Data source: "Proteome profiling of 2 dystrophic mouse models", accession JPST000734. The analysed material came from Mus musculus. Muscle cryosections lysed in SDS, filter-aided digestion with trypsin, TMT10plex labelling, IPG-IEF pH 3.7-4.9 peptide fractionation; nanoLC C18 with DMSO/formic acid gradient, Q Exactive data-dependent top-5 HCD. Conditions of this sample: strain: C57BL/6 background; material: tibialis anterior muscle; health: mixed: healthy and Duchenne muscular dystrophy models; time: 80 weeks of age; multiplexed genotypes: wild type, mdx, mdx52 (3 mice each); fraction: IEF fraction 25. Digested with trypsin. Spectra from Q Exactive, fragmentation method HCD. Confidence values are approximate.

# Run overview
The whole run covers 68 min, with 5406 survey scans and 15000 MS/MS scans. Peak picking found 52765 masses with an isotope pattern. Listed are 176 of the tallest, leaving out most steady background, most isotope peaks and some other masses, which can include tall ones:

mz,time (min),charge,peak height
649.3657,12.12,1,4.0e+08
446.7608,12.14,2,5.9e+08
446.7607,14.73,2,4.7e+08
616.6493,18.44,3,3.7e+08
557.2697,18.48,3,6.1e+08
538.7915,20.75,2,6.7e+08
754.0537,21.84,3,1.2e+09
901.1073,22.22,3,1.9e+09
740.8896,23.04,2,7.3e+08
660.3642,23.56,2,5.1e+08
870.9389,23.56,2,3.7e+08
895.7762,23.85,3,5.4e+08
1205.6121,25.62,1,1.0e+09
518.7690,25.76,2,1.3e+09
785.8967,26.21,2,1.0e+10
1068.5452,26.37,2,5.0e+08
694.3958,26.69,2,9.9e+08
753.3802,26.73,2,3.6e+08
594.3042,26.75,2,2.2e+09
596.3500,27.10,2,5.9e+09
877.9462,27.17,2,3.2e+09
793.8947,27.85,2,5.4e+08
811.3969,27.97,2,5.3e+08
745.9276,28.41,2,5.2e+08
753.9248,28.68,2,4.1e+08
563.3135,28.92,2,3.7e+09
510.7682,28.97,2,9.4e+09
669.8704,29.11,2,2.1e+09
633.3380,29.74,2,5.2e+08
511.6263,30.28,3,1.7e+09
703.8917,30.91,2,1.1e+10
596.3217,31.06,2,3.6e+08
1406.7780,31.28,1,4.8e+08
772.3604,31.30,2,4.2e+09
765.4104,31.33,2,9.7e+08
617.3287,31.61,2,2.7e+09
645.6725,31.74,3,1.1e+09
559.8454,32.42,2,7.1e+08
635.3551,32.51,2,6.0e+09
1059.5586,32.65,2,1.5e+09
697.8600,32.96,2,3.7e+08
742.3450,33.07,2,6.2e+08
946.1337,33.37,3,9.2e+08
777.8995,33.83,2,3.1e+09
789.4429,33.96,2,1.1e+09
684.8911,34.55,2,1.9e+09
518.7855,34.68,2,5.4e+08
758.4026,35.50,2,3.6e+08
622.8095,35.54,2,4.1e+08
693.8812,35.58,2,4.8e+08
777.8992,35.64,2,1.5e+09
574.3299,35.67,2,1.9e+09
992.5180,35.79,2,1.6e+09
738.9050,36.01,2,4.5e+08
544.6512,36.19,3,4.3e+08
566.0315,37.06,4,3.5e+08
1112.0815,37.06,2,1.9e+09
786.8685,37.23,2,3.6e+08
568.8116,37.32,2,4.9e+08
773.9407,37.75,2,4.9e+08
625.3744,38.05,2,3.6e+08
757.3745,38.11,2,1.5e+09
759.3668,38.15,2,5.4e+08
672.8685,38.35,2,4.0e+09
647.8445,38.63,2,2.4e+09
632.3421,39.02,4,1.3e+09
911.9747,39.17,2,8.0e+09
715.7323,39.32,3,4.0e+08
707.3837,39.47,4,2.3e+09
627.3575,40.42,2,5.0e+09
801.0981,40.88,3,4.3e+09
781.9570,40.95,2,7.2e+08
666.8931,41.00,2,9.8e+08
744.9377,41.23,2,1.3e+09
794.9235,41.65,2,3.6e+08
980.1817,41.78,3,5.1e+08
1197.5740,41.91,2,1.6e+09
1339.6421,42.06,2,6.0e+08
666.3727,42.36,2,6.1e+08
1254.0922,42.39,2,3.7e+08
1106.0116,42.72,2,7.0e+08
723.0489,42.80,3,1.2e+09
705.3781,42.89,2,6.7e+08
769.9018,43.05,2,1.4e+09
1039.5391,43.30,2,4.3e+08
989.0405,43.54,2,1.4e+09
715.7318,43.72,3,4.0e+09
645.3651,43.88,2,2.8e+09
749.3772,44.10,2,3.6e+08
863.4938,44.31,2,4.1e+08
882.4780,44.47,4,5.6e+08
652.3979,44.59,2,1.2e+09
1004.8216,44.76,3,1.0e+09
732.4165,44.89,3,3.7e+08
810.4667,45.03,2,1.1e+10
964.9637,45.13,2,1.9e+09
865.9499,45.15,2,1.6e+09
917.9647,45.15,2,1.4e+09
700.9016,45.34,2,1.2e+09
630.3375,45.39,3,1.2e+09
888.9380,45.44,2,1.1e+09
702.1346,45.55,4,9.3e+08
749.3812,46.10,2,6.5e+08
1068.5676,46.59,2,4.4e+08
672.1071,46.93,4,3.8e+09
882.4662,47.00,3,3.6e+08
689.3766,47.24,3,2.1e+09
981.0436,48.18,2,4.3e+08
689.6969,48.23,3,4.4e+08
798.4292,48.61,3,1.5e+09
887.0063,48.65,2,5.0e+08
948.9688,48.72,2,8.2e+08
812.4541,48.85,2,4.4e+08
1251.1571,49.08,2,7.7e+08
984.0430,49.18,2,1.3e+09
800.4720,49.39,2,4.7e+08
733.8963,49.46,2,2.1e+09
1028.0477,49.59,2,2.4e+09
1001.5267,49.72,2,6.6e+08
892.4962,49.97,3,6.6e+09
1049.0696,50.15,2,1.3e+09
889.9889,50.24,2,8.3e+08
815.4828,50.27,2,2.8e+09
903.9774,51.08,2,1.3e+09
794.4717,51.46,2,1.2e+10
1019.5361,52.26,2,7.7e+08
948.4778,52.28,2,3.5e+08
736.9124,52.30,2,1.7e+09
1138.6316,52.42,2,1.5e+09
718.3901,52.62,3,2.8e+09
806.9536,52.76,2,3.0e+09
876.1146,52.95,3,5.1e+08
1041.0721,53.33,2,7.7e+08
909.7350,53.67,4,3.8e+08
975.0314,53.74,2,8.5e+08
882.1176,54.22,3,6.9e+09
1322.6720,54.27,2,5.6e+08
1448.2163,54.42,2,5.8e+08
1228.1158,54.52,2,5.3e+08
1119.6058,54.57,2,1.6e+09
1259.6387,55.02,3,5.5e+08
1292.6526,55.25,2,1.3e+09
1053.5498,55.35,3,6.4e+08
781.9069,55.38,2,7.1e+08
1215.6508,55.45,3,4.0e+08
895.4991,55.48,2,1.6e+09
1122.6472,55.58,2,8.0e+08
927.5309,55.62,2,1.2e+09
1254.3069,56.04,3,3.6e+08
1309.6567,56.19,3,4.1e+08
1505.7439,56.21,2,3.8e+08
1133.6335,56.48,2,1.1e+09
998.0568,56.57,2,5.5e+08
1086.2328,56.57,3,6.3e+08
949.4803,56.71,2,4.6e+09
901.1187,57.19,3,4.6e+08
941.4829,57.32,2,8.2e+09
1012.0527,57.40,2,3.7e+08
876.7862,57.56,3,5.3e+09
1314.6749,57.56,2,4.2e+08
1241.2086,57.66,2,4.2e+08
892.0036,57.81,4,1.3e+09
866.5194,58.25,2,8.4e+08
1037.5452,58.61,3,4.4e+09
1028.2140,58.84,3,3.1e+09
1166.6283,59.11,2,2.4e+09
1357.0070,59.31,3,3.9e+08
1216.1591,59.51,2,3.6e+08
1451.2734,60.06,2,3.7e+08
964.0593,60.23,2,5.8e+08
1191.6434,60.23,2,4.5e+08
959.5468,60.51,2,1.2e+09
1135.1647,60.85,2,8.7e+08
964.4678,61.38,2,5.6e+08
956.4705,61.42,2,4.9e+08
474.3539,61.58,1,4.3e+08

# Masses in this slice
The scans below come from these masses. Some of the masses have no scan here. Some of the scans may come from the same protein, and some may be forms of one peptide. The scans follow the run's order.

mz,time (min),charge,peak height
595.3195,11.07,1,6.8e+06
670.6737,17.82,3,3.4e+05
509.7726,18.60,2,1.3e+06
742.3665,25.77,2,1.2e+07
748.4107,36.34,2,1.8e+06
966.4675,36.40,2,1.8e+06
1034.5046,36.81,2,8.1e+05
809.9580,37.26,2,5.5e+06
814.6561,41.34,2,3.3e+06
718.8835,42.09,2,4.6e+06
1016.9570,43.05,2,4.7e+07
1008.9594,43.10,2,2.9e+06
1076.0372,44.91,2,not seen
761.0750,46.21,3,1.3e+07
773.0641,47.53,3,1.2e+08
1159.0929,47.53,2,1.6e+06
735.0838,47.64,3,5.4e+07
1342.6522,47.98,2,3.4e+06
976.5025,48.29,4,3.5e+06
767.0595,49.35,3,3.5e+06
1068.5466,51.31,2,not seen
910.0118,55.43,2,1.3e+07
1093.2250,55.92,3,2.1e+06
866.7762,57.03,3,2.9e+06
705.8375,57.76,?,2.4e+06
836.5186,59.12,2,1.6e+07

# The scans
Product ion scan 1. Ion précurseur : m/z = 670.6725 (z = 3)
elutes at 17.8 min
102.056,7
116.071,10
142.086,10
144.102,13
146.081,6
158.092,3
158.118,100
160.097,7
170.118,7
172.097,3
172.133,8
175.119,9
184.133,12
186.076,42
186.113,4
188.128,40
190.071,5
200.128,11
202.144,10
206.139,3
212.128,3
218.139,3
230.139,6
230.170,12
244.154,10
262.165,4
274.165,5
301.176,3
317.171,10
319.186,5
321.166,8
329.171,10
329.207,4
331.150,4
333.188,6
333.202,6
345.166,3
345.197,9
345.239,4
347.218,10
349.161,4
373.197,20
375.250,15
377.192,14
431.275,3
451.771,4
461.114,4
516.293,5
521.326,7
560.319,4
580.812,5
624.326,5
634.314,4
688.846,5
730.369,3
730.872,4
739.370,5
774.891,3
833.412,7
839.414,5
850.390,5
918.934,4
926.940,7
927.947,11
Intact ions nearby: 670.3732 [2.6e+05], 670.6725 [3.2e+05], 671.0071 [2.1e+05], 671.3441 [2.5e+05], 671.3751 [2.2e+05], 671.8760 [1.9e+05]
Rank 1: (tmt)-DAK(tmt)EEESETAEASR
Confidence: 90%
Other possibilities: nothing close
Assignments:
mz,ion
102.056,E immonium
158.092,y1-NH3+
175.119,y1+
230.170,whole tag
333.188,y3+
345.197,b1+
451.771,b4++
516.293,b5++
580.812,b6++
624.326,b7++
634.314,y6+
688.846,b8++
730.369,b9-H2O++
730.872,b9-NH3++
739.370,b9++
774.891,b10++
833.412,y13++
839.414,b11++
850.390,y8+

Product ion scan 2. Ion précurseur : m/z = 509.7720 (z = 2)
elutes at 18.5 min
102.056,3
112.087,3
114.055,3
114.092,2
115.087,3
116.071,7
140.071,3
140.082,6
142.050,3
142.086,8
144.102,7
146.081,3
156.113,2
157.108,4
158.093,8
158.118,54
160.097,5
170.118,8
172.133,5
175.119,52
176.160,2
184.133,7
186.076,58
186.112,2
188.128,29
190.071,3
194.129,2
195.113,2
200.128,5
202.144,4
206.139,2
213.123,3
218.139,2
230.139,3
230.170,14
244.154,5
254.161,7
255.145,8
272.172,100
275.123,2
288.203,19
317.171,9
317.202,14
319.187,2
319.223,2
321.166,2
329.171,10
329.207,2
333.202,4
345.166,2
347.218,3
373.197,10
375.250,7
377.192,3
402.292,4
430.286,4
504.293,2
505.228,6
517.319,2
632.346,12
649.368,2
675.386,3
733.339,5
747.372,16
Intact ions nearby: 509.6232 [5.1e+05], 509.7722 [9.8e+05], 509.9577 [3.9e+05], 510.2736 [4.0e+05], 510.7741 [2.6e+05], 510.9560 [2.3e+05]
Rank 1: (tmt)-SISDDPR
Confidence: 98%
Other possibilities: nothing close
Assignments:
mz,ion
112.087,R-NH3 immonium
157.108,y1-H2O+
158.093,y1-NH3+
175.119,y1+
230.170,whole tag
254.161,y2-H2O+
255.145,y2-NH3+
272.172,y2+
317.202,b1+
402.292,a2+
430.286,b2+
517.319,b3+
632.346,b4+
747.372,b5+

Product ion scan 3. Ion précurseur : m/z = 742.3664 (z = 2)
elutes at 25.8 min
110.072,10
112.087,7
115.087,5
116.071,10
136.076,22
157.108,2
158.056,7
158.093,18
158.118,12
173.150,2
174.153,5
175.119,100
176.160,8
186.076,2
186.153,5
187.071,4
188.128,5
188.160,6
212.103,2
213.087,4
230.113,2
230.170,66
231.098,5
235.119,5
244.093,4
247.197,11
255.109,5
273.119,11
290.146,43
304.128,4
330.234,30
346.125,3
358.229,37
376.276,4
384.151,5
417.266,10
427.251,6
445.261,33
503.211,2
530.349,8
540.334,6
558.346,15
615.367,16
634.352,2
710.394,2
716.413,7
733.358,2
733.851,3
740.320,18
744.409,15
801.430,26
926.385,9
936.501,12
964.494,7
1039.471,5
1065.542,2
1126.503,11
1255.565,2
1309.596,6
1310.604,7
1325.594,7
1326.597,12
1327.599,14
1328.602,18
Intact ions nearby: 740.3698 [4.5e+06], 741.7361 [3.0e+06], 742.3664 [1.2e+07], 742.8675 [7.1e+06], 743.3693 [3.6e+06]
Rank 1: (tmt)-QSLGEGYTEDR
Confidence: 99%
Other possibilities: nothing close
Assignments:
mz,ion
112.087,R-NH3 immonium
136.076,Y immonium
157.108,y1-H2O+
158.093,y1-NH3+
175.119,y1+
187.071,internal GE
213.087,internal TE-H2O
230.170,whole tag
231.098,internal TE
244.093,internal GEG
273.119,y2-NH3+
290.146,y2+
330.234,a1+
346.125,internal TED
358.229,b1+
417.266,a2+
427.251,b2-H2O+
445.261,b2+
503.211,y4-NH3+
530.349,a3+
540.334,b3-H2O+
558.346,b3+
615.367,b4+
716.413,a5+
733.358,prec-H2O++
733.851,prec-NH3++
740.320,y6+
744.409,b5+
801.430,b6+
926.385,y8+
936.501,a7+
964.494,b7+
1039.471,y9+
1065.542,b8+
1126.503,y10+

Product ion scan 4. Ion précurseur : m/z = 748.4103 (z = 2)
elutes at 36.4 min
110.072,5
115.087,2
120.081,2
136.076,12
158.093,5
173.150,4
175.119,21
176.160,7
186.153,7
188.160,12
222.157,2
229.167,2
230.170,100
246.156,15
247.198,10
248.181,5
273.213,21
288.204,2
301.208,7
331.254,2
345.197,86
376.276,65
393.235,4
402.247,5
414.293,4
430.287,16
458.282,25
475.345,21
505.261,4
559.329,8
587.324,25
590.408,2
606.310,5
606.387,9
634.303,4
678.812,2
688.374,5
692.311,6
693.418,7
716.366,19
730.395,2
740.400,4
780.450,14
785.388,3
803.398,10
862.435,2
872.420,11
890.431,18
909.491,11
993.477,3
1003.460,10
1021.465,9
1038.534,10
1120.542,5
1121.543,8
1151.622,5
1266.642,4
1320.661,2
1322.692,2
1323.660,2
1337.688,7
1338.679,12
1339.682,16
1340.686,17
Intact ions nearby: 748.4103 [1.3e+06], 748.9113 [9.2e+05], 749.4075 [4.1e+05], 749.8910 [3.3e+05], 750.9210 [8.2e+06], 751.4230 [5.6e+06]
Rank 1: (tmt)-DIEESSMVK(tmt)
Confidence: 99%
Other possibilities: nothing close
Assignments:
mz,ion
230.170,whole tag
345.197,b1+
376.276,y1+
430.287,a2+
458.282,b2+
475.345,y2+
559.329,a3+
587.324,b3+
606.387,y3+
688.374,a4+
693.418,y4+
716.366,b4+
780.450,y5+
785.388,b5-H2O+
803.398,b5+
862.435,a6+
872.420,b6-H2O+
890.431,b6+
909.491,y6+
993.477,a7+
1003.460,b7-H2O+
1021.465,b7+
1038.534,y7+
1120.542,b8+
1151.622,y8+

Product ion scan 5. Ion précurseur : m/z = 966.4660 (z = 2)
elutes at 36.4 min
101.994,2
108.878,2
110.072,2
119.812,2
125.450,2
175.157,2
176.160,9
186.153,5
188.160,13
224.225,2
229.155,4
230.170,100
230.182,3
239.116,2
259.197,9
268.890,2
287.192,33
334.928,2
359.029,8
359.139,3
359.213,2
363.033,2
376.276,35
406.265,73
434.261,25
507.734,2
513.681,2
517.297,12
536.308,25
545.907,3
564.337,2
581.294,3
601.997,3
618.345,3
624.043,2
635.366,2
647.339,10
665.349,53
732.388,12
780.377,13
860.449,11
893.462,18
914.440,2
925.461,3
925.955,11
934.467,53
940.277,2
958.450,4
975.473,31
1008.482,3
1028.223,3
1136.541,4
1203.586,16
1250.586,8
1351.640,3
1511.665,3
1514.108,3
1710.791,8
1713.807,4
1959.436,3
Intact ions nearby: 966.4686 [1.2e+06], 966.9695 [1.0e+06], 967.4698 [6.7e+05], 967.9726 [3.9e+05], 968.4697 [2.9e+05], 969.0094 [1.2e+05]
Rank 1: (tmt)-GFM(ox)TNGADIDEC(cam)K(tmt)
Confidence: 99%
Other possibilities: nothing close
Assignments:
mz,ion
230.170,whole tag
259.197,a1+
287.192,b1+
376.276,y1+
406.265,a2+
434.261,b2+
517.297,b3-CH4SO+
536.308,y2+
581.294,b3+
618.345,b4-CH4SO+
647.339,y3-H2O+
665.349,y3+
732.388,b5-CH4SO+
780.377,y4+
860.449,b7-CH4SO+
893.462,y5+
934.467,prec-CH4SO++
975.473,b8-CH4SO+
1008.482,y6+
1136.541,y8+
1203.586,b10-CH4SO+
1250.586,y9+
1351.640,y10+

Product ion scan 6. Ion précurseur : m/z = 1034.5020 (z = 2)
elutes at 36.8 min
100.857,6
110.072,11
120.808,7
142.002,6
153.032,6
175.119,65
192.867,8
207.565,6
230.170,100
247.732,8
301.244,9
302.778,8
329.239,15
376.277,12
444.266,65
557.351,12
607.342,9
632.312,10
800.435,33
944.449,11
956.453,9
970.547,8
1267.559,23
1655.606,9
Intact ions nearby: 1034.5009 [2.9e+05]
Rank 1: (tmt)-VDLQDHGESAYAVYDR via the M+1 peak
Confidence: 90%
Other possibilities: nothing close
Assignments:
mz,ion
110.072,H immonium
175.119,y1+
230.170,whole tag
301.244,a1+
329.239,b1+
444.266,b2+
557.351,b3+
632.312,b10-H2O++
800.435,b5+
944.449,y8+
1267.559,y11+

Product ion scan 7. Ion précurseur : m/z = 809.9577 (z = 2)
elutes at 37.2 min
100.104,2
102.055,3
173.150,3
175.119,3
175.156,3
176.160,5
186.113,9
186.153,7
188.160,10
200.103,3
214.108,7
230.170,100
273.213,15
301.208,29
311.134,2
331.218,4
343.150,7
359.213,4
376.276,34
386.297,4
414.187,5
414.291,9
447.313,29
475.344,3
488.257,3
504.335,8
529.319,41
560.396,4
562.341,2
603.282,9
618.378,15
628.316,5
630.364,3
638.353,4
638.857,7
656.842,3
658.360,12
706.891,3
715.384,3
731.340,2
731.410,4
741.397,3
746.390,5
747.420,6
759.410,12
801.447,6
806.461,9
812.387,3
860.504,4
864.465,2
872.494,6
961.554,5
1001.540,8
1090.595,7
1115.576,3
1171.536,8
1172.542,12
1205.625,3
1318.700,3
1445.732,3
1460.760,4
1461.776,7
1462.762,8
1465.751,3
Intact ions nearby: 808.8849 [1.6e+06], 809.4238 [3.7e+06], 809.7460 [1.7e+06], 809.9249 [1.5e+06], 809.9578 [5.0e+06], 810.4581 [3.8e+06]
Rank 1: (tmt)-ALDETLENQK(tmt)
Confidence: 99%
Other possibilities: nothing close
Assignments:
mz,ion
102.055,E immonium
230.170,whole tag
273.213,a1+
301.208,b1+
376.276,y1+
386.297,a2+
414.291,b2+
504.335,y2+
529.319,b3+
618.378,y3+
630.364,a4+
658.360,b4+
731.410,a5+
741.397,b5-H2O+
747.420,y4+
759.410,b5+
801.447,prec-NH3++
860.504,y5+
872.494,b6+
961.554,y6+
1001.540,b7+
1090.595,y7+
1115.576,b8+
1205.625,y8+
1318.700,y9+

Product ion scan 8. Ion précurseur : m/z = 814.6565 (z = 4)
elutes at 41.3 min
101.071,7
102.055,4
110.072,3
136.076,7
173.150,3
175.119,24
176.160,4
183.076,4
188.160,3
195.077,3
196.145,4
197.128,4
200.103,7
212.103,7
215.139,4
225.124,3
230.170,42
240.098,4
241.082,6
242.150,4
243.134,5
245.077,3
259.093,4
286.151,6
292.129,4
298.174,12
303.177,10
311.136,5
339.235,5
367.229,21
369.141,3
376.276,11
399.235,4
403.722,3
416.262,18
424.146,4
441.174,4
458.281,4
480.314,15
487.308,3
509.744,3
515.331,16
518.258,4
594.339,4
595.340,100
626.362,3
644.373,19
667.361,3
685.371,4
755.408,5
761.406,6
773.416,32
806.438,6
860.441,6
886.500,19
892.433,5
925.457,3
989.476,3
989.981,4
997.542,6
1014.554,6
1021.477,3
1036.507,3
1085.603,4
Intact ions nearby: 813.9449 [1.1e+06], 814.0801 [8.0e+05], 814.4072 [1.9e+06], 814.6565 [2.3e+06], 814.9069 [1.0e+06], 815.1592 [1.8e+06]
Rank 1: (tmt)-HLDPNNDEK(tmt)M(ox)DEEQAQIEEVLQR via the M+1 peak
Confidence: 99%
Other possibilities: nothing close
Assignments:
mz,ion
101.071,Q immonium
102.055,E immonium
110.072,H immonium
175.119,y1+
200.103,internal QA
212.103,internal PN
215.139,internal IE-CO
225.124,internal IE-H2O
230.170,whole tag
241.082,internal EE-H2O
242.150,internal QI
243.134,internal IE
245.077,internal DE
259.093,internal EE
286.151,y2-NH3+
298.174,b3++
303.177,y2+
339.235,a1+
367.229,b1+
399.235,y3-NH3+
403.722,b5++
416.262,y3+
441.174,internal DPNN
480.314,b2+
487.308,internal EK(tmt)
509.744,b7-NH3++
515.331,y4+
518.258,b7++
595.340,b3+
626.362,y5-H2O+
644.373,y5+
755.408,y6-H2O+
761.406,b9++
773.416,y6+
806.438,b5+
886.500,y7+
892.433,b11++
1014.554,y8+
1021.477,b13++
1085.603,y9+

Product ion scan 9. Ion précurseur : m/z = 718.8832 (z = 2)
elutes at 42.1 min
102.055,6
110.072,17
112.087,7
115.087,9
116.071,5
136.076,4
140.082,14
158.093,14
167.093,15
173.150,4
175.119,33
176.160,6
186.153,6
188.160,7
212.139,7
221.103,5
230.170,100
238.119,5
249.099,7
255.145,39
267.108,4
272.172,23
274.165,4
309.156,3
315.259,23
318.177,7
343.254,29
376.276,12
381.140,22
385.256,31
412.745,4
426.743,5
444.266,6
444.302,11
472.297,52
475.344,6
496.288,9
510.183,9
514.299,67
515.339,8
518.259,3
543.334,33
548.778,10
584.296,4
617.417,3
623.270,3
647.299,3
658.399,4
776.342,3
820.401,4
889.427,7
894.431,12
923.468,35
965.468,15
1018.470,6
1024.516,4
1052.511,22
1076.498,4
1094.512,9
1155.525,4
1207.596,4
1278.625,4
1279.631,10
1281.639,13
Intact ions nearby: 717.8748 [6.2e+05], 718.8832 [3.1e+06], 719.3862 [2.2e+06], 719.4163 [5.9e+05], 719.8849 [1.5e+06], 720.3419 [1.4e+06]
Rank 1: (tmt)-LEAPD(-h2o)ADELPR
Confidence: 50%
Other possibilities: (tmt)-LEAPDAD(-h2o)ELPR, probability 40%
The doubt is over which residue is modified.
Assignments for the first candidate:
mz,ion
102.055,E immonium
112.087,R-NH3 immonium
158.093,y1-NH3+
175.119,y1+
230.170,whole tag
255.145,y2-NH3+
272.172,y2+
315.259,a1+
343.254,b1+
381.140,internal PD(-h2o)AD
385.256,y3+
444.302,a2+
472.297,b2+
496.288,y4-H2O+
510.183,internal PD(-h2o)ADE
514.299,y4+
515.339,a3+
543.334,b3+
623.270,internal PD(-h2o)ADEL
894.431,y8+
923.468,b7+
965.468,y9+
1024.516,a8+
1052.511,b8+
1076.498,y10-H2O+
1094.512,y10+

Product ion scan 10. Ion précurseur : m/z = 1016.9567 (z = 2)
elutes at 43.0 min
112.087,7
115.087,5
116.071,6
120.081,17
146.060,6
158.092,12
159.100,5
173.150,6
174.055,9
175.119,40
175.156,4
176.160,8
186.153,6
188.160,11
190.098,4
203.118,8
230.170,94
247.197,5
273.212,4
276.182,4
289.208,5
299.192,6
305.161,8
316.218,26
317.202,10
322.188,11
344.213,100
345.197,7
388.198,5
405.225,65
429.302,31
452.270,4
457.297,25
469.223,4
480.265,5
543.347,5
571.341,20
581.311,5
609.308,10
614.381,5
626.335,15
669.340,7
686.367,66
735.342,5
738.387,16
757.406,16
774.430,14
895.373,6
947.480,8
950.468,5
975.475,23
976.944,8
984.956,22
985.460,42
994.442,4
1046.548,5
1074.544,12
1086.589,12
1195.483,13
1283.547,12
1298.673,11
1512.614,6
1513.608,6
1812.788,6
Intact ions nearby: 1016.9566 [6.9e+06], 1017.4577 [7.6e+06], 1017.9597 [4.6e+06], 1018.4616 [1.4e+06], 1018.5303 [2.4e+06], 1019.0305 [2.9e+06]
Rank 1: (tmt)-NINDAW(diox)VC(cam)TNDM(ox)FR
Confidence: 90%
Other possibilities: nothing close
Assignments:
mz,ion
112.087,R-NH3 immonium
120.081,F immonium
158.092,y1-NH3+
175.119,y1+
230.170,whole tag
305.161,y2-NH3+
316.218,a1+
322.188,y2+
344.213,b1+
405.225,y3-CH4SO+
429.302,a2+
457.297,b2+
469.223,y3+
543.347,a3+
571.341,b3+
669.340,b4-NH3+
686.367,b4+
735.342,y6-CH4SO+
757.406,b5+
895.373,y7-CH4SO+
947.480,a6+
975.475,b6+
984.956,prec-CH4SO++
985.460,prec-CH4SO++ 13C
994.442,y8-CH4SO+
1046.548,a7+
1074.544,b7+
1283.547,y10-CH4SO+
1512.614,y12-CH4SO+
1513.608,y12-CH4SO+ 13C

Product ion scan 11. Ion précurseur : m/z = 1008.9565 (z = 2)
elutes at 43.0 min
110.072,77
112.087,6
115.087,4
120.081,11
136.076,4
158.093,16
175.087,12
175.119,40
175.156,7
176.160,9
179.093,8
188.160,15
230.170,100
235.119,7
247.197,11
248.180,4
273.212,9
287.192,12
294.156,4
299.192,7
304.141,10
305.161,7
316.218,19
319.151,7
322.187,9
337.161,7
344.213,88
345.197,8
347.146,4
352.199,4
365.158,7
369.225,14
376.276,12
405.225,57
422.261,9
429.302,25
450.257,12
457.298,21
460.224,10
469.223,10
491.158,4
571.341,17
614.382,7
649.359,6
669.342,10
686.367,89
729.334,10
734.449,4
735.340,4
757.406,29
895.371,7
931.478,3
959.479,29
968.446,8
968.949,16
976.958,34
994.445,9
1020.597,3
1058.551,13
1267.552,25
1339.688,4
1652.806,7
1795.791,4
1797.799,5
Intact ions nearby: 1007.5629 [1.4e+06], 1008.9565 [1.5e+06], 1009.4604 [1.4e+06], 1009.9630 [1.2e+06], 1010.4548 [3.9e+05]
Relative to scan 10, this peptide measures about 16.00 Da lighter. Recurring here: that scan's b1+, b2+, b3+, b4+, b5+, y1+, y2+ and y3+. Shifted by that mass: that scan's b6+ to 959.479, b7+ to 1058.551.
Rank 1: (tmt)-NINDAW(ox)VC(cam)TNDM(ox)FR
Confidence: 90%
Other possibilities: nothing close
Assignments:
mz,ion
112.087,R-NH3 immonium
120.081,F immonium
158.093,y1-NH3+
175.119,y1+
230.170,whole tag
305.161,y2-NH3+
316.218,a1+
322.187,y2+
344.213,b1+
405.225,y3-CH4SO+
429.302,a2+
457.298,b2+
469.223,y3+
491.158,internal C(cam)TND
571.341,b3+
669.342,b4-NH3+
686.367,b4+
735.340,y6-CH4SO+
757.406,b5+
895.371,y7-CH4SO+
959.479,b6+
976.958,prec-CH4SO++
994.445,y8-CH4SO+
1058.551,b7+
1267.552,y10-CH4SO+

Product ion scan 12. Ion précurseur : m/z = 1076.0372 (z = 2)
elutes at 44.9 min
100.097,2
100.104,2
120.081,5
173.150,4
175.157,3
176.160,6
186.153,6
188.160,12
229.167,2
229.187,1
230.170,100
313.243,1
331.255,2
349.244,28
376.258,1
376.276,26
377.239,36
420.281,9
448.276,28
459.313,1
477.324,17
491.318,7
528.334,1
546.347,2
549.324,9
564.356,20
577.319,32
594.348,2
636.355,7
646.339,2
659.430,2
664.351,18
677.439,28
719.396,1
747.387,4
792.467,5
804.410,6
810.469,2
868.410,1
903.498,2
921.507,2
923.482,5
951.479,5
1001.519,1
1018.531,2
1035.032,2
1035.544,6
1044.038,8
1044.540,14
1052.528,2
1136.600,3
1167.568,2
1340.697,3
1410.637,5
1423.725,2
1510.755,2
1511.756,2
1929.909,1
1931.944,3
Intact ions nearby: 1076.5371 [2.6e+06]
Rank 1: (tmt)-FAESM(ox)GFTNEDLSTK(tmt)
Confidence: 99%
Other possibilities: nothing close
Assignments:
mz,ion
120.081,F immonium
230.170,whole tag
349.244,a1+
376.276,y1+
377.239,b1+
420.281,a2+
448.276,b2+
459.313,y2-H2O+
477.324,y2+
546.347,y3-H2O+
549.324,a3+
564.356,y3+
577.319,b3+
636.355,a4+
646.339,b4-H2O+
659.430,y4-H2O+
664.351,b4+
677.439,y4+
747.387,b5-CH4SO+
792.467,y5+
804.410,b6-CH4SO+
868.410,b6+
903.498,y6-H2O+
921.507,y6+
951.479,b7-CH4SO+
1018.531,y7-NH3+
1035.544,y7+
1044.038,prec-CH4SO++
1044.540,prec-CH4SO++ 13C
1052.528,b8-CH4SO+
1136.600,y8+
1340.697,y10+
1410.637,b11-CH4SO+
1423.725,y11-CH4SO+
1510.755,y12-CH4SO+
1511.756,y12-CH4SO+ 13C

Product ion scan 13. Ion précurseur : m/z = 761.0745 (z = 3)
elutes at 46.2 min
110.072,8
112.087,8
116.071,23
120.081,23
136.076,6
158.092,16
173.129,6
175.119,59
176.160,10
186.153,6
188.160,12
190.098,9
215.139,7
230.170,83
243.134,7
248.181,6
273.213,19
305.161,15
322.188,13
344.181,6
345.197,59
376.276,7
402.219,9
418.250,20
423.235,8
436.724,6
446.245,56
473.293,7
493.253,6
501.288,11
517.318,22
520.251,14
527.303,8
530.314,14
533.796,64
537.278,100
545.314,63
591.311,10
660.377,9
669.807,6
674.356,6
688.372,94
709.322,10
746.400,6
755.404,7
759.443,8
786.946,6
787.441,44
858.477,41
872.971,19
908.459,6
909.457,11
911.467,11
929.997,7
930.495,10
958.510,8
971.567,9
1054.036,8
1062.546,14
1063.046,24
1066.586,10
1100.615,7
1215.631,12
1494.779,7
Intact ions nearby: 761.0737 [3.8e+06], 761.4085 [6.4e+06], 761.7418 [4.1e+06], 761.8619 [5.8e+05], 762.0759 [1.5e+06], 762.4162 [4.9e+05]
Rank 1: (tmt)-DTVE(me)VALEDK(tmt)GDNTFR
Confidence: 90%
Other possibilities: nothing close
Assignments:
mz,ion
112.087,R-NH3 immonium
120.081,F immonium
158.092,y1-NH3+
175.119,y1+
215.139,internal VE(me)-CO
230.170,whole tag
243.134,internal VE(me)
305.161,y2-NH3+
322.188,y2+
344.181,internal TVE(me)
345.197,b1+
418.250,a2+
423.235,y3+
446.245,b2+
473.293,internal DK(tmt)
517.318,a3+
520.251,y4-NH3+
527.303,b3-H2O+
530.314,internal DK(tmt)G
533.796,y7++
537.278,y4+
545.314,b3+
591.311,y8++
660.377,a4+
688.372,b4+
709.322,y6+
755.404,prec-NH3+++
759.443,a5+
786.946,b10++
787.441,b5+
858.477,b6+
872.971,b12++
929.997,b13++
930.495,b13++ 13C
971.567,b7+
1066.586,y7+
1215.631,b9+
1494.779,y11+

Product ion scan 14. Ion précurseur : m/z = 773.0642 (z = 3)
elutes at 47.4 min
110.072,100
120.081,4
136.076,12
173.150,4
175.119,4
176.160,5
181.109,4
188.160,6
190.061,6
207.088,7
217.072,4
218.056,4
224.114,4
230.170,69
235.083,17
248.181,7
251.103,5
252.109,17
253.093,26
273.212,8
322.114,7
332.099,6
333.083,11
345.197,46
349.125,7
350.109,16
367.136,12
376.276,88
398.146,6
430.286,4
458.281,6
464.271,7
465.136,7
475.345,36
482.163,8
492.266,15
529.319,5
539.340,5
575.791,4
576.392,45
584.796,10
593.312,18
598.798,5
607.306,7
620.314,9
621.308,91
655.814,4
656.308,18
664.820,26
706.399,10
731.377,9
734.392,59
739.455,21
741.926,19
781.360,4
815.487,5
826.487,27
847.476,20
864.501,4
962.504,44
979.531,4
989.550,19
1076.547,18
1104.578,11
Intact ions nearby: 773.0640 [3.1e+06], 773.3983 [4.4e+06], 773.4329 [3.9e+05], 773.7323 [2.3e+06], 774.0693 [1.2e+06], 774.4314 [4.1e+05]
Rank 1: (tmt)-DFEIIDNHDYSYTVK(tmt)
Confidence: 99%
Other possibilities: nothing close
Assignments:
mz,ion
110.072,H immonium
120.081,F immonium
136.076,Y immonium
224.114,internal NH-CO
230.170,whole tag
251.103,internal YS
252.109,internal NH
253.093,internal HD
345.197,b1+
367.136,internal DNH
376.276,y1+
464.271,a2+
475.345,y2+
482.163,internal DNHD
492.266,b2+
576.392,y3+
593.312,a3+
598.798,b8-NH3++
607.306,b8++
621.308,b3+
655.814,b9-H2O++
656.308,b9-NH3++
664.820,b9++
706.399,a4+
734.392,b4+
739.455,y4+
781.360,b11-NH3++
826.487,y5+
847.476,b5+
962.504,b6+
989.550,y6+
1076.547,b7+
1104.578,y7+

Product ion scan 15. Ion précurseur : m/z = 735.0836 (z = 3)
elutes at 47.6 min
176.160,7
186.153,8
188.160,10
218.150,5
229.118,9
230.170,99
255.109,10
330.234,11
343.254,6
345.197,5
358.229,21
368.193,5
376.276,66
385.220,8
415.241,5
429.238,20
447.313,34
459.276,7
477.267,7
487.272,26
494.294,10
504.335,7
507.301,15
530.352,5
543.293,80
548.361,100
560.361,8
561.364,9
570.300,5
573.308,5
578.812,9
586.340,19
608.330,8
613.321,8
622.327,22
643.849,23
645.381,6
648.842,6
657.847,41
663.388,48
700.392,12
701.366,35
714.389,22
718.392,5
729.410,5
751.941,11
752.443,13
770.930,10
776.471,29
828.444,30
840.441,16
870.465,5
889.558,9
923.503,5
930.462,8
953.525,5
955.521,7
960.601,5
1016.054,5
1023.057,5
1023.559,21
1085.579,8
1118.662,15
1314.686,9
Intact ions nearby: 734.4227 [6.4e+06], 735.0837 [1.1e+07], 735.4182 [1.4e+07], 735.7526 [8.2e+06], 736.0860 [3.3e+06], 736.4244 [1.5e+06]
Rank 1: (tmt)-QEVDRLDASAILDTAK(tmt)
Confidence: 99%
Other possibilities: nothing close
Assignments:
mz,ion
229.118,internal EV
230.170,whole tag
330.234,a1+
358.229,b1+
376.276,y1+
385.220,internal DRL
429.238,b5++
447.313,y2+
459.276,a2+
477.267,b6-NH3++
487.272,b2+
530.352,y3-H2O+
543.293,b7++
548.361,y3+
570.300,b8-NH3++
578.812,b8++
586.340,b3+
613.321,b9-H2O++
622.327,b9++
645.381,y4-H2O+
648.842,b10-H2O++
657.847,b10++
663.388,y4+
701.366,b4+
714.389,b11++
729.410,prec-NH3+++
751.941,y12++
752.443,y12++ 13C
770.930,b12++
776.471,y5+
828.444,b13++
840.441,b5-NH3+
889.558,y6+
923.503,y15++
953.525,b6-NH3+
960.601,y7+
1085.579,b7+
1118.662,y9+
1314.686,b10+

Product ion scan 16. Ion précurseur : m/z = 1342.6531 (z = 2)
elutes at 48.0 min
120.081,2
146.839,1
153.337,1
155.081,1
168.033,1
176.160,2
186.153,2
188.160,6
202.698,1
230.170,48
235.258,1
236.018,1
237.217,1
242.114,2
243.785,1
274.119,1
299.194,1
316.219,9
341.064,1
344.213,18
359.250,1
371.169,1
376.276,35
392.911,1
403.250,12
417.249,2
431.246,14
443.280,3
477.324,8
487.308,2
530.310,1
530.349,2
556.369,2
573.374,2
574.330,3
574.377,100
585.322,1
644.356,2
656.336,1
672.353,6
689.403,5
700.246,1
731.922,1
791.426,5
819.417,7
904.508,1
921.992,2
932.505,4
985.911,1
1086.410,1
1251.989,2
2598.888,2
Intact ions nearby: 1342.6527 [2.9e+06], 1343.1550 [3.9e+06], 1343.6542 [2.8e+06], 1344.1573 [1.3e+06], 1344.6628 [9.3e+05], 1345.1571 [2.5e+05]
Rank 1: (tmt)-NSPGSFIC(cam)EC(cam)SPESTLDPTK(tmt)
Confidence: 99%
Other possibilities: nothing close
Assignments:
mz,ion
120.081,F immonium
155.081,internal PG
230.170,whole tag
242.114,internal SPG
316.219,a1+
344.213,b1+
359.250,y1-NH3+
376.276,y1+
403.250,a2+
431.246,b2+
477.324,y2+
556.369,y3-H2O+
574.377,y3+
585.322,b4+
644.356,a5+
672.353,b5+
689.403,y4+
791.426,a6+
819.417,b6+
904.508,a7+
932.505,b7+

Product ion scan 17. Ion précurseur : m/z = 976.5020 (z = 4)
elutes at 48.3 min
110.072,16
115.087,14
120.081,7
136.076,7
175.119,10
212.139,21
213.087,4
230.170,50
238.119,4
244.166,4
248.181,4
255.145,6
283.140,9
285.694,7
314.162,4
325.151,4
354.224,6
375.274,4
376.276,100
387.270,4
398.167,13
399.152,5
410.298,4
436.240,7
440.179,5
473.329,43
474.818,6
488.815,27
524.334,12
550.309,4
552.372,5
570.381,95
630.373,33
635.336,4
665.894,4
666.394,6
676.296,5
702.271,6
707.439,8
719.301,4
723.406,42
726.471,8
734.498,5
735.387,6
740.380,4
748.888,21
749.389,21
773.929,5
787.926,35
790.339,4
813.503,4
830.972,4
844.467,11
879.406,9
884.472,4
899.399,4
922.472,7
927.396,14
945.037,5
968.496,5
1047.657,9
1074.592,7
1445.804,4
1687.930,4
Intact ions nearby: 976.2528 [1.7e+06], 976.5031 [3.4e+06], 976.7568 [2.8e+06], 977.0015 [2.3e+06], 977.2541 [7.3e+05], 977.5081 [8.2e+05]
Rank 1: (tmt)-FK(tmt)LEAPDADELPRSDFDPGQDTYQHPPK(tmt) via the M+2 peak
Confidence: 45%
Other possibilities: (tmt)-FK(tmt)LEAPDADELPRSDFDPGQ(deam)DTYQHPPK(tmt) via the M+1 peak, probability 40%; (tmt)-FK(tmt)LEAPDADELPRSDFDPGQDTYQ(deam)HPPK(tmt) via the M+1 peak, probability 5%
The 1 Da shift has two readings: isotope or deamidation.
Assignments for the first candidate:
mz,ion
110.072,H immonium
120.081,F immonium
136.076,Y immonium
213.087,internal PD
230.170,whole tag
283.140,internal PGQ
285.694,y3++
354.224,y4++
376.276,y1+
398.167,internal DPGQ
399.152,internal PDAD
473.329,y2+
488.815,b4++
524.334,b5++
550.309,y7++
552.372,y3-H2O+
570.381,y3+
630.373,b7++
665.894,b8++
666.394,b8++ 13C
707.439,y4+
723.406,b9++
734.498,b2+
740.380,y11-NH3++
748.888,y11++
749.389,y11++ 13C
787.926,b10++
844.467,b11++
1047.657,b5+
1445.804,b9+
1687.930,b11+

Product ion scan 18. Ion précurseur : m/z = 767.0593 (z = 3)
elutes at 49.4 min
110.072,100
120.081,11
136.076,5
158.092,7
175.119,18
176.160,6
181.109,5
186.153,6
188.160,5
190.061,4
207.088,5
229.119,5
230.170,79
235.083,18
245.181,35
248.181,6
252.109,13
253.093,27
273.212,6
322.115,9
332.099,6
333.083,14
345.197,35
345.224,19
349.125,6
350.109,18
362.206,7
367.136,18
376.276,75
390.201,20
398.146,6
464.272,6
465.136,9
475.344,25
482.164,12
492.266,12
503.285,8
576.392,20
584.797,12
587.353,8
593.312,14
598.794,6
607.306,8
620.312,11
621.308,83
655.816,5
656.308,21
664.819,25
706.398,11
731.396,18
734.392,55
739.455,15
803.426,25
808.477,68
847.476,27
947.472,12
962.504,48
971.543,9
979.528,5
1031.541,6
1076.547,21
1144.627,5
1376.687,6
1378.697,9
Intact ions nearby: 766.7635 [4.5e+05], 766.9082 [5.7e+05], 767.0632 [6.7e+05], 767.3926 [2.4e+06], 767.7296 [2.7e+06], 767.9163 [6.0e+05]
Against scan 14, the neutral mass is about 18.01 Da lighter. Recurring here: that scan's b6+, b7+, b8++, b9++, y1+, y2+, y3+ and y4+. Shifted by that mass: scan 14's y5+ to 808.477, y6+ to 971.543.
Rank 1: (tmt)-DFEIIDNHDYS(-h2o)YTVK(tmt)
Confidence: 90%
Other possibilities: nothing close
Assignments:
mz,ion
110.072,H immonium
120.081,F immonium
136.076,Y immonium
229.119,internal ID
230.170,whole tag
252.109,internal NH
253.093,internal HD
345.197,b1+
367.136,internal DNH
376.276,y1+
390.201,internal FEI
464.272,a2+
475.344,y2+
482.164,internal DNHD
492.266,b2+
503.285,internal FEII
576.392,y3+
593.312,a3+
598.794,b8-NH3++
607.306,b8++
621.308,b3+
655.816,b9-H2O++
656.308,b9-NH3++
664.819,b9++
706.398,a4+
734.392,b4+
739.455,y4+
808.477,y5+
847.476,b5+
962.504,b6+
971.543,y6+
1076.547,b7+

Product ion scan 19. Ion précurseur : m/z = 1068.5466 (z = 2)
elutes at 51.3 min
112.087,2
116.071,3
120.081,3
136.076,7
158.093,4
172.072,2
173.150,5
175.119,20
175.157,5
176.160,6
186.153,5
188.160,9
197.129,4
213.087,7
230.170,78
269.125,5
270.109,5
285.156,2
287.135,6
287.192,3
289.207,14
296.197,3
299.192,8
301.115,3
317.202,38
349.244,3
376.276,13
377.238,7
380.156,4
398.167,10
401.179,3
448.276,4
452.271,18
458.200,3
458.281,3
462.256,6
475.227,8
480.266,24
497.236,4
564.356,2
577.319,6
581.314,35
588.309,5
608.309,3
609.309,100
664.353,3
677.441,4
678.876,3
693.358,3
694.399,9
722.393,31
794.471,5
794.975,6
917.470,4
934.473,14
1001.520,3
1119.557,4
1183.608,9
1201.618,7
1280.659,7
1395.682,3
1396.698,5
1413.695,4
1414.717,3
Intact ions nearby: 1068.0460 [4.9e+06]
Rank 1: (tmt)-FAESMGFTNEDLSTK(tmt) via the M+1 peak
Confidence: 70%
Other possibilities: (tmt)-FASEPTRSLTEEQQQR, probability 10%
The fragments do not clearly separate these candidates.
Assignments for the first candidate:
mz,ion
120.081,F immonium
230.170,whole tag
349.244,a1+
376.276,y1+
377.238,b1+
448.276,b2+
564.356,y3+
577.319,b3+
664.353,b4+
677.441,y4+

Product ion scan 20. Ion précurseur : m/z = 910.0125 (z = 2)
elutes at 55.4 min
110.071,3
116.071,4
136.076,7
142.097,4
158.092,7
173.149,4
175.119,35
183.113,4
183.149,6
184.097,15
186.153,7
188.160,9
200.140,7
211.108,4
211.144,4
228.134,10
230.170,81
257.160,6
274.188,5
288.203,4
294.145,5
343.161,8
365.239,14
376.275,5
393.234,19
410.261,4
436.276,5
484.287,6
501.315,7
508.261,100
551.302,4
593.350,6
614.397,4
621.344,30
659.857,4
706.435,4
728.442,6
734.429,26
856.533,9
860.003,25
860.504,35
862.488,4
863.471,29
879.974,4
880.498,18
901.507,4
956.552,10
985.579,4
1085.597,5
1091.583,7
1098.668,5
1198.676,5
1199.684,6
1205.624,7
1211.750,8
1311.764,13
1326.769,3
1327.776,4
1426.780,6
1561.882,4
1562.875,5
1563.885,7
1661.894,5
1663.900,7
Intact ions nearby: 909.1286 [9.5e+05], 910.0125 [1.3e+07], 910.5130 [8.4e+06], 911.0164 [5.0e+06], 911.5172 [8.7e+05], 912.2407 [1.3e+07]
Rank 1: (tmt)-YDLLEK(succ)NINIVR
Confidence: 90%
Other possibilities: nothing close
Assignments:
mz,ion
136.076,Y immonium
158.092,y1-NH3+
175.119,y1+
200.140,internal NI-CO
228.134,internal NI
230.170,whole tag
257.160,y2-NH3+
274.188,y2+
343.161,internal K(succ)N
365.239,a1+
393.234,b1+
484.287,y4-NH3+
501.315,y4+
508.261,b2+
593.350,a3+
614.397,y5+
621.344,b3+
659.857,b8++
706.435,a4+
728.442,y6+
734.429,b4+
863.471,b5+
901.507,prec-NH3++
956.552,y7+
1085.597,y8+
1091.583,b6+
1198.676,y9+
1199.684,y9+ 13C
1205.624,b7+
1311.764,y10+
1426.780,y11+

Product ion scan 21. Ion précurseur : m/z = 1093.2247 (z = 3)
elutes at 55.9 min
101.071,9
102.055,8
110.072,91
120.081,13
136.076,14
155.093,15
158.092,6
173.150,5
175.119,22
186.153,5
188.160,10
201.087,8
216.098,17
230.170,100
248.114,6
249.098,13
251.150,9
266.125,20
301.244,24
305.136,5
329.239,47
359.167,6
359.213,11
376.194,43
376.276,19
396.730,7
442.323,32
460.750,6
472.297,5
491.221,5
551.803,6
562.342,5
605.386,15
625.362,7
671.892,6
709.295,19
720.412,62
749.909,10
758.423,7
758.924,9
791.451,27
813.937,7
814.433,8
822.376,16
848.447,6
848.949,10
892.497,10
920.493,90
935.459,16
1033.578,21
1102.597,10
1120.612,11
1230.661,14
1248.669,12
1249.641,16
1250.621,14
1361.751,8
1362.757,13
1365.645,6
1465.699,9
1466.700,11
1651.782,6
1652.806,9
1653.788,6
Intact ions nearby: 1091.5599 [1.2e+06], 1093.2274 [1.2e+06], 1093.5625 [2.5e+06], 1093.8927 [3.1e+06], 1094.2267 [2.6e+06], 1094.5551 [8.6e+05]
Rank 1: (tmt)-VLYDAEISQIHQSVTDTNVILSMDNSR
Confidence: 99%
Other possibilities: nothing close
Assignments:
mz,ion
101.071,Q immonium
102.055,E immonium
110.072,H immonium
136.076,Y immonium
158.092,y1-NH3+
175.119,y1+
201.087,internal AE
216.098,internal SQ
230.170,whole tag
251.150,internal IH
266.125,internal HQ
301.244,a1+
329.239,b1+
359.167,y3-NH3+
376.194,y3+
442.323,b2+
491.221,y4+
605.386,b3+
709.295,y6+
720.412,b4+
749.909,b11++
791.451,b5+
813.937,b12++
814.433,b12++ 13C
822.376,y7+
848.447,b13-H2O++
848.949,b13-NH3++
892.497,a6+
920.493,b6+
935.459,y8+
1033.578,b7+
1102.597,b8-H2O+
1120.612,b8+
1230.661,b9-H2O+
1248.669,b9+
1361.751,b10+
1362.757,b10+ 13C
1465.699,y13+
1466.700,y26-NH3++
1651.782,y15+

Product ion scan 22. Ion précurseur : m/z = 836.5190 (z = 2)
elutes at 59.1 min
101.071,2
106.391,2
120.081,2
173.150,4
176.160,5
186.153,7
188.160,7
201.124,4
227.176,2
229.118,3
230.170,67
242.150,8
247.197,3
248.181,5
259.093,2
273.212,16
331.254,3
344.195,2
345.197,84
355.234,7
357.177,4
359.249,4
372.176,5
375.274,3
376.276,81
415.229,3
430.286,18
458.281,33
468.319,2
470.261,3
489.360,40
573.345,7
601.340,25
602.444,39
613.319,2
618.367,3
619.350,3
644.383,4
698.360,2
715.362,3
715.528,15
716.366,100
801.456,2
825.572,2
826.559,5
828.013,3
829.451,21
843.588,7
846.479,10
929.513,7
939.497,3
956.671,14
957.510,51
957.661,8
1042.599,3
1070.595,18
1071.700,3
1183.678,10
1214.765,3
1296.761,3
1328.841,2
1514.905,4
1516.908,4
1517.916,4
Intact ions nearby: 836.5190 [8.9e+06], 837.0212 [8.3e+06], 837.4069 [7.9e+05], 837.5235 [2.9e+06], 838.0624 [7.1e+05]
Rank 1: (tmt)-DLE(me)DLQILIK(tmt)
Confidence: 90%
Other possibilities: nothing close
Assignments:
mz,ion
101.071,Q immonium
201.124,internal DL-CO
227.176,internal IL
229.118,internal DL
230.170,whole tag
242.150,internal LQ
259.093,internal E(me)D
345.197,b1+
355.234,internal LQI
357.177,internal DLQ
359.249,y1-NH3+
372.176,internal LE(me)D
376.276,y1+
430.286,a2+
458.281,b2+
468.319,internal LQIL
470.261,internal DLQI
489.360,y2+
573.345,a3+
601.340,b3+
602.444,y3+
698.360,b4-H2O+
715.528,y4+
716.366,b4+
801.456,a5+
826.559,y5-NH3+
828.013,prec-NH3++
829.451,b5+
843.588,y5+
929.513,a6+
939.497,b6-H2O+
956.671,y6+
957.510,b6+
1042.599,a7+
1070.595,b7+
1071.700,y7+
1183.678,b8+
1214.765,y8+
1296.761,b9+

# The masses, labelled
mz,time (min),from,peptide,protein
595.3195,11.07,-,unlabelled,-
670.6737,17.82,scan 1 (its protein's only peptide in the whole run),(tmt)-DAK(tmt)EEESETAEASR,Tmco4 (rests on one peptide)
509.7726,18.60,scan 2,(tmt)-SISDDPR,Nrap
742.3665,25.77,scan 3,(tmt)-QSLGEGYTEDR,Nrap
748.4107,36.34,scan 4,(tmt)-DIEESSMVK(tmt),Nefm
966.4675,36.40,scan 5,(tmt)-GFM(ox)TNGADIDEC(cam)K(tmt),Fbn1
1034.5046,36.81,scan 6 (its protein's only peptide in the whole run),(tmt)-VDLQDHGESAYAVYDR via the M+1 peak,Tnc (rests on one peptide)
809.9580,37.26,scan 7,(tmt)-ALDETLENQK(tmt),Utrn
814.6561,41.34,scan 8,(tmt)-HLDPNNDEK(tmt)M(ox)DEEQAQIEEVLQR via the M+1 peak,Utrn
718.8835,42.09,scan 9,(tmt)-LEAPD(-h2o)ADELPR (site uncertain),Aco2
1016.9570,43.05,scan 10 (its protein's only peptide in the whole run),(tmt)-NINDAW(diox)VC(cam)TNDM(ox)FR,Nutf2 (rests on one peptide)
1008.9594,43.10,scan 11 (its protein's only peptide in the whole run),(tmt)-NINDAW(ox)VC(cam)TNDM(ox)FR,Nutf2 (rests on one peptide)
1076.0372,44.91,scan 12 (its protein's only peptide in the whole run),(tmt)-FAESM(ox)GFTNEDLSTK(tmt),Aga (rests on one peptide)
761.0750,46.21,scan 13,(tmt)-DTVE(me)VALEDK(tmt)GDNTFR,Flnc
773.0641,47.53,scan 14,(tmt)-DFEIIDNHDYSYTVK(tmt),Flnc
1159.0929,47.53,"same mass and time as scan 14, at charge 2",(tmt)-DFEIIDNHDYSYTVK(tmt),Flnc
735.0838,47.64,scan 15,(tmt)-QEVDRLDASAILDTAK(tmt),Lrpprc
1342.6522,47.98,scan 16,(tmt)-NSPGSFIC(cam)EC(cam)SPESTLDPTK(tmt),Fbn1
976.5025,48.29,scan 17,(tmt)-FK(tmt)LEAPDADELPRSDFDPGQDTYQHPPK(tmt) via the M+2 peak (uncertain),Aco2
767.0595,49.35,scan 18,(tmt)-DFEIIDNHDYS(-h2o)YTVK(tmt),Flnc
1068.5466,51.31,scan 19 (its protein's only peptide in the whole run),(tmt)-FAESMGFTNEDLSTK(tmt) via the M+1 peak (uncertain),"Aga, if the peptide is right (rests on one peptide)"
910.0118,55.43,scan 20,(tmt)-YDLLEK(succ)NINIVR,Aco2
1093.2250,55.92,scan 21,(tmt)-VLYDAEISQIHQSVTDTNVILSMDNSR,"KRT2 of Homo sapiens (or a close relative), a contaminant"
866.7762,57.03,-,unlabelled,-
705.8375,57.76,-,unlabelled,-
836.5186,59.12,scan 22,(tmt)-DLE(me)DLQILIK(tmt),Aco2

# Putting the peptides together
- Scans 2 and 3: 2 peptides of Nebulin-related-anchoring protein (Nrap, Q80XB4). These scans cover residues 149-159 and 1564-1570 of its 1728 residues.
- Scans 5 and 16: 2 peptides of Fibrillin-1 (Fbn1, Q61554). These scans cover residues 825-844 and 2397-2409 of its 2873 residues.
- Scans 7 and 8: 2 peptides of Utrophin (Utrn, E9Q6R7). These scans cover residues 952-961 and 1793-1815 of its 3430 residues.
- Scans 9, 17, 20 and 22: 4 peptides of Aconitate hydratase, mitochondrial (Aco2, Q99KI0). These scans cover residues 45-56, 522-549 and 578-587 of its 780 residues.
- Scans 13, 14 and 18: 2 peptides of Filamin-C (Flnc, Q8VHX6). These scans cover residues 423-438 and 918-932 of its 2726 residues.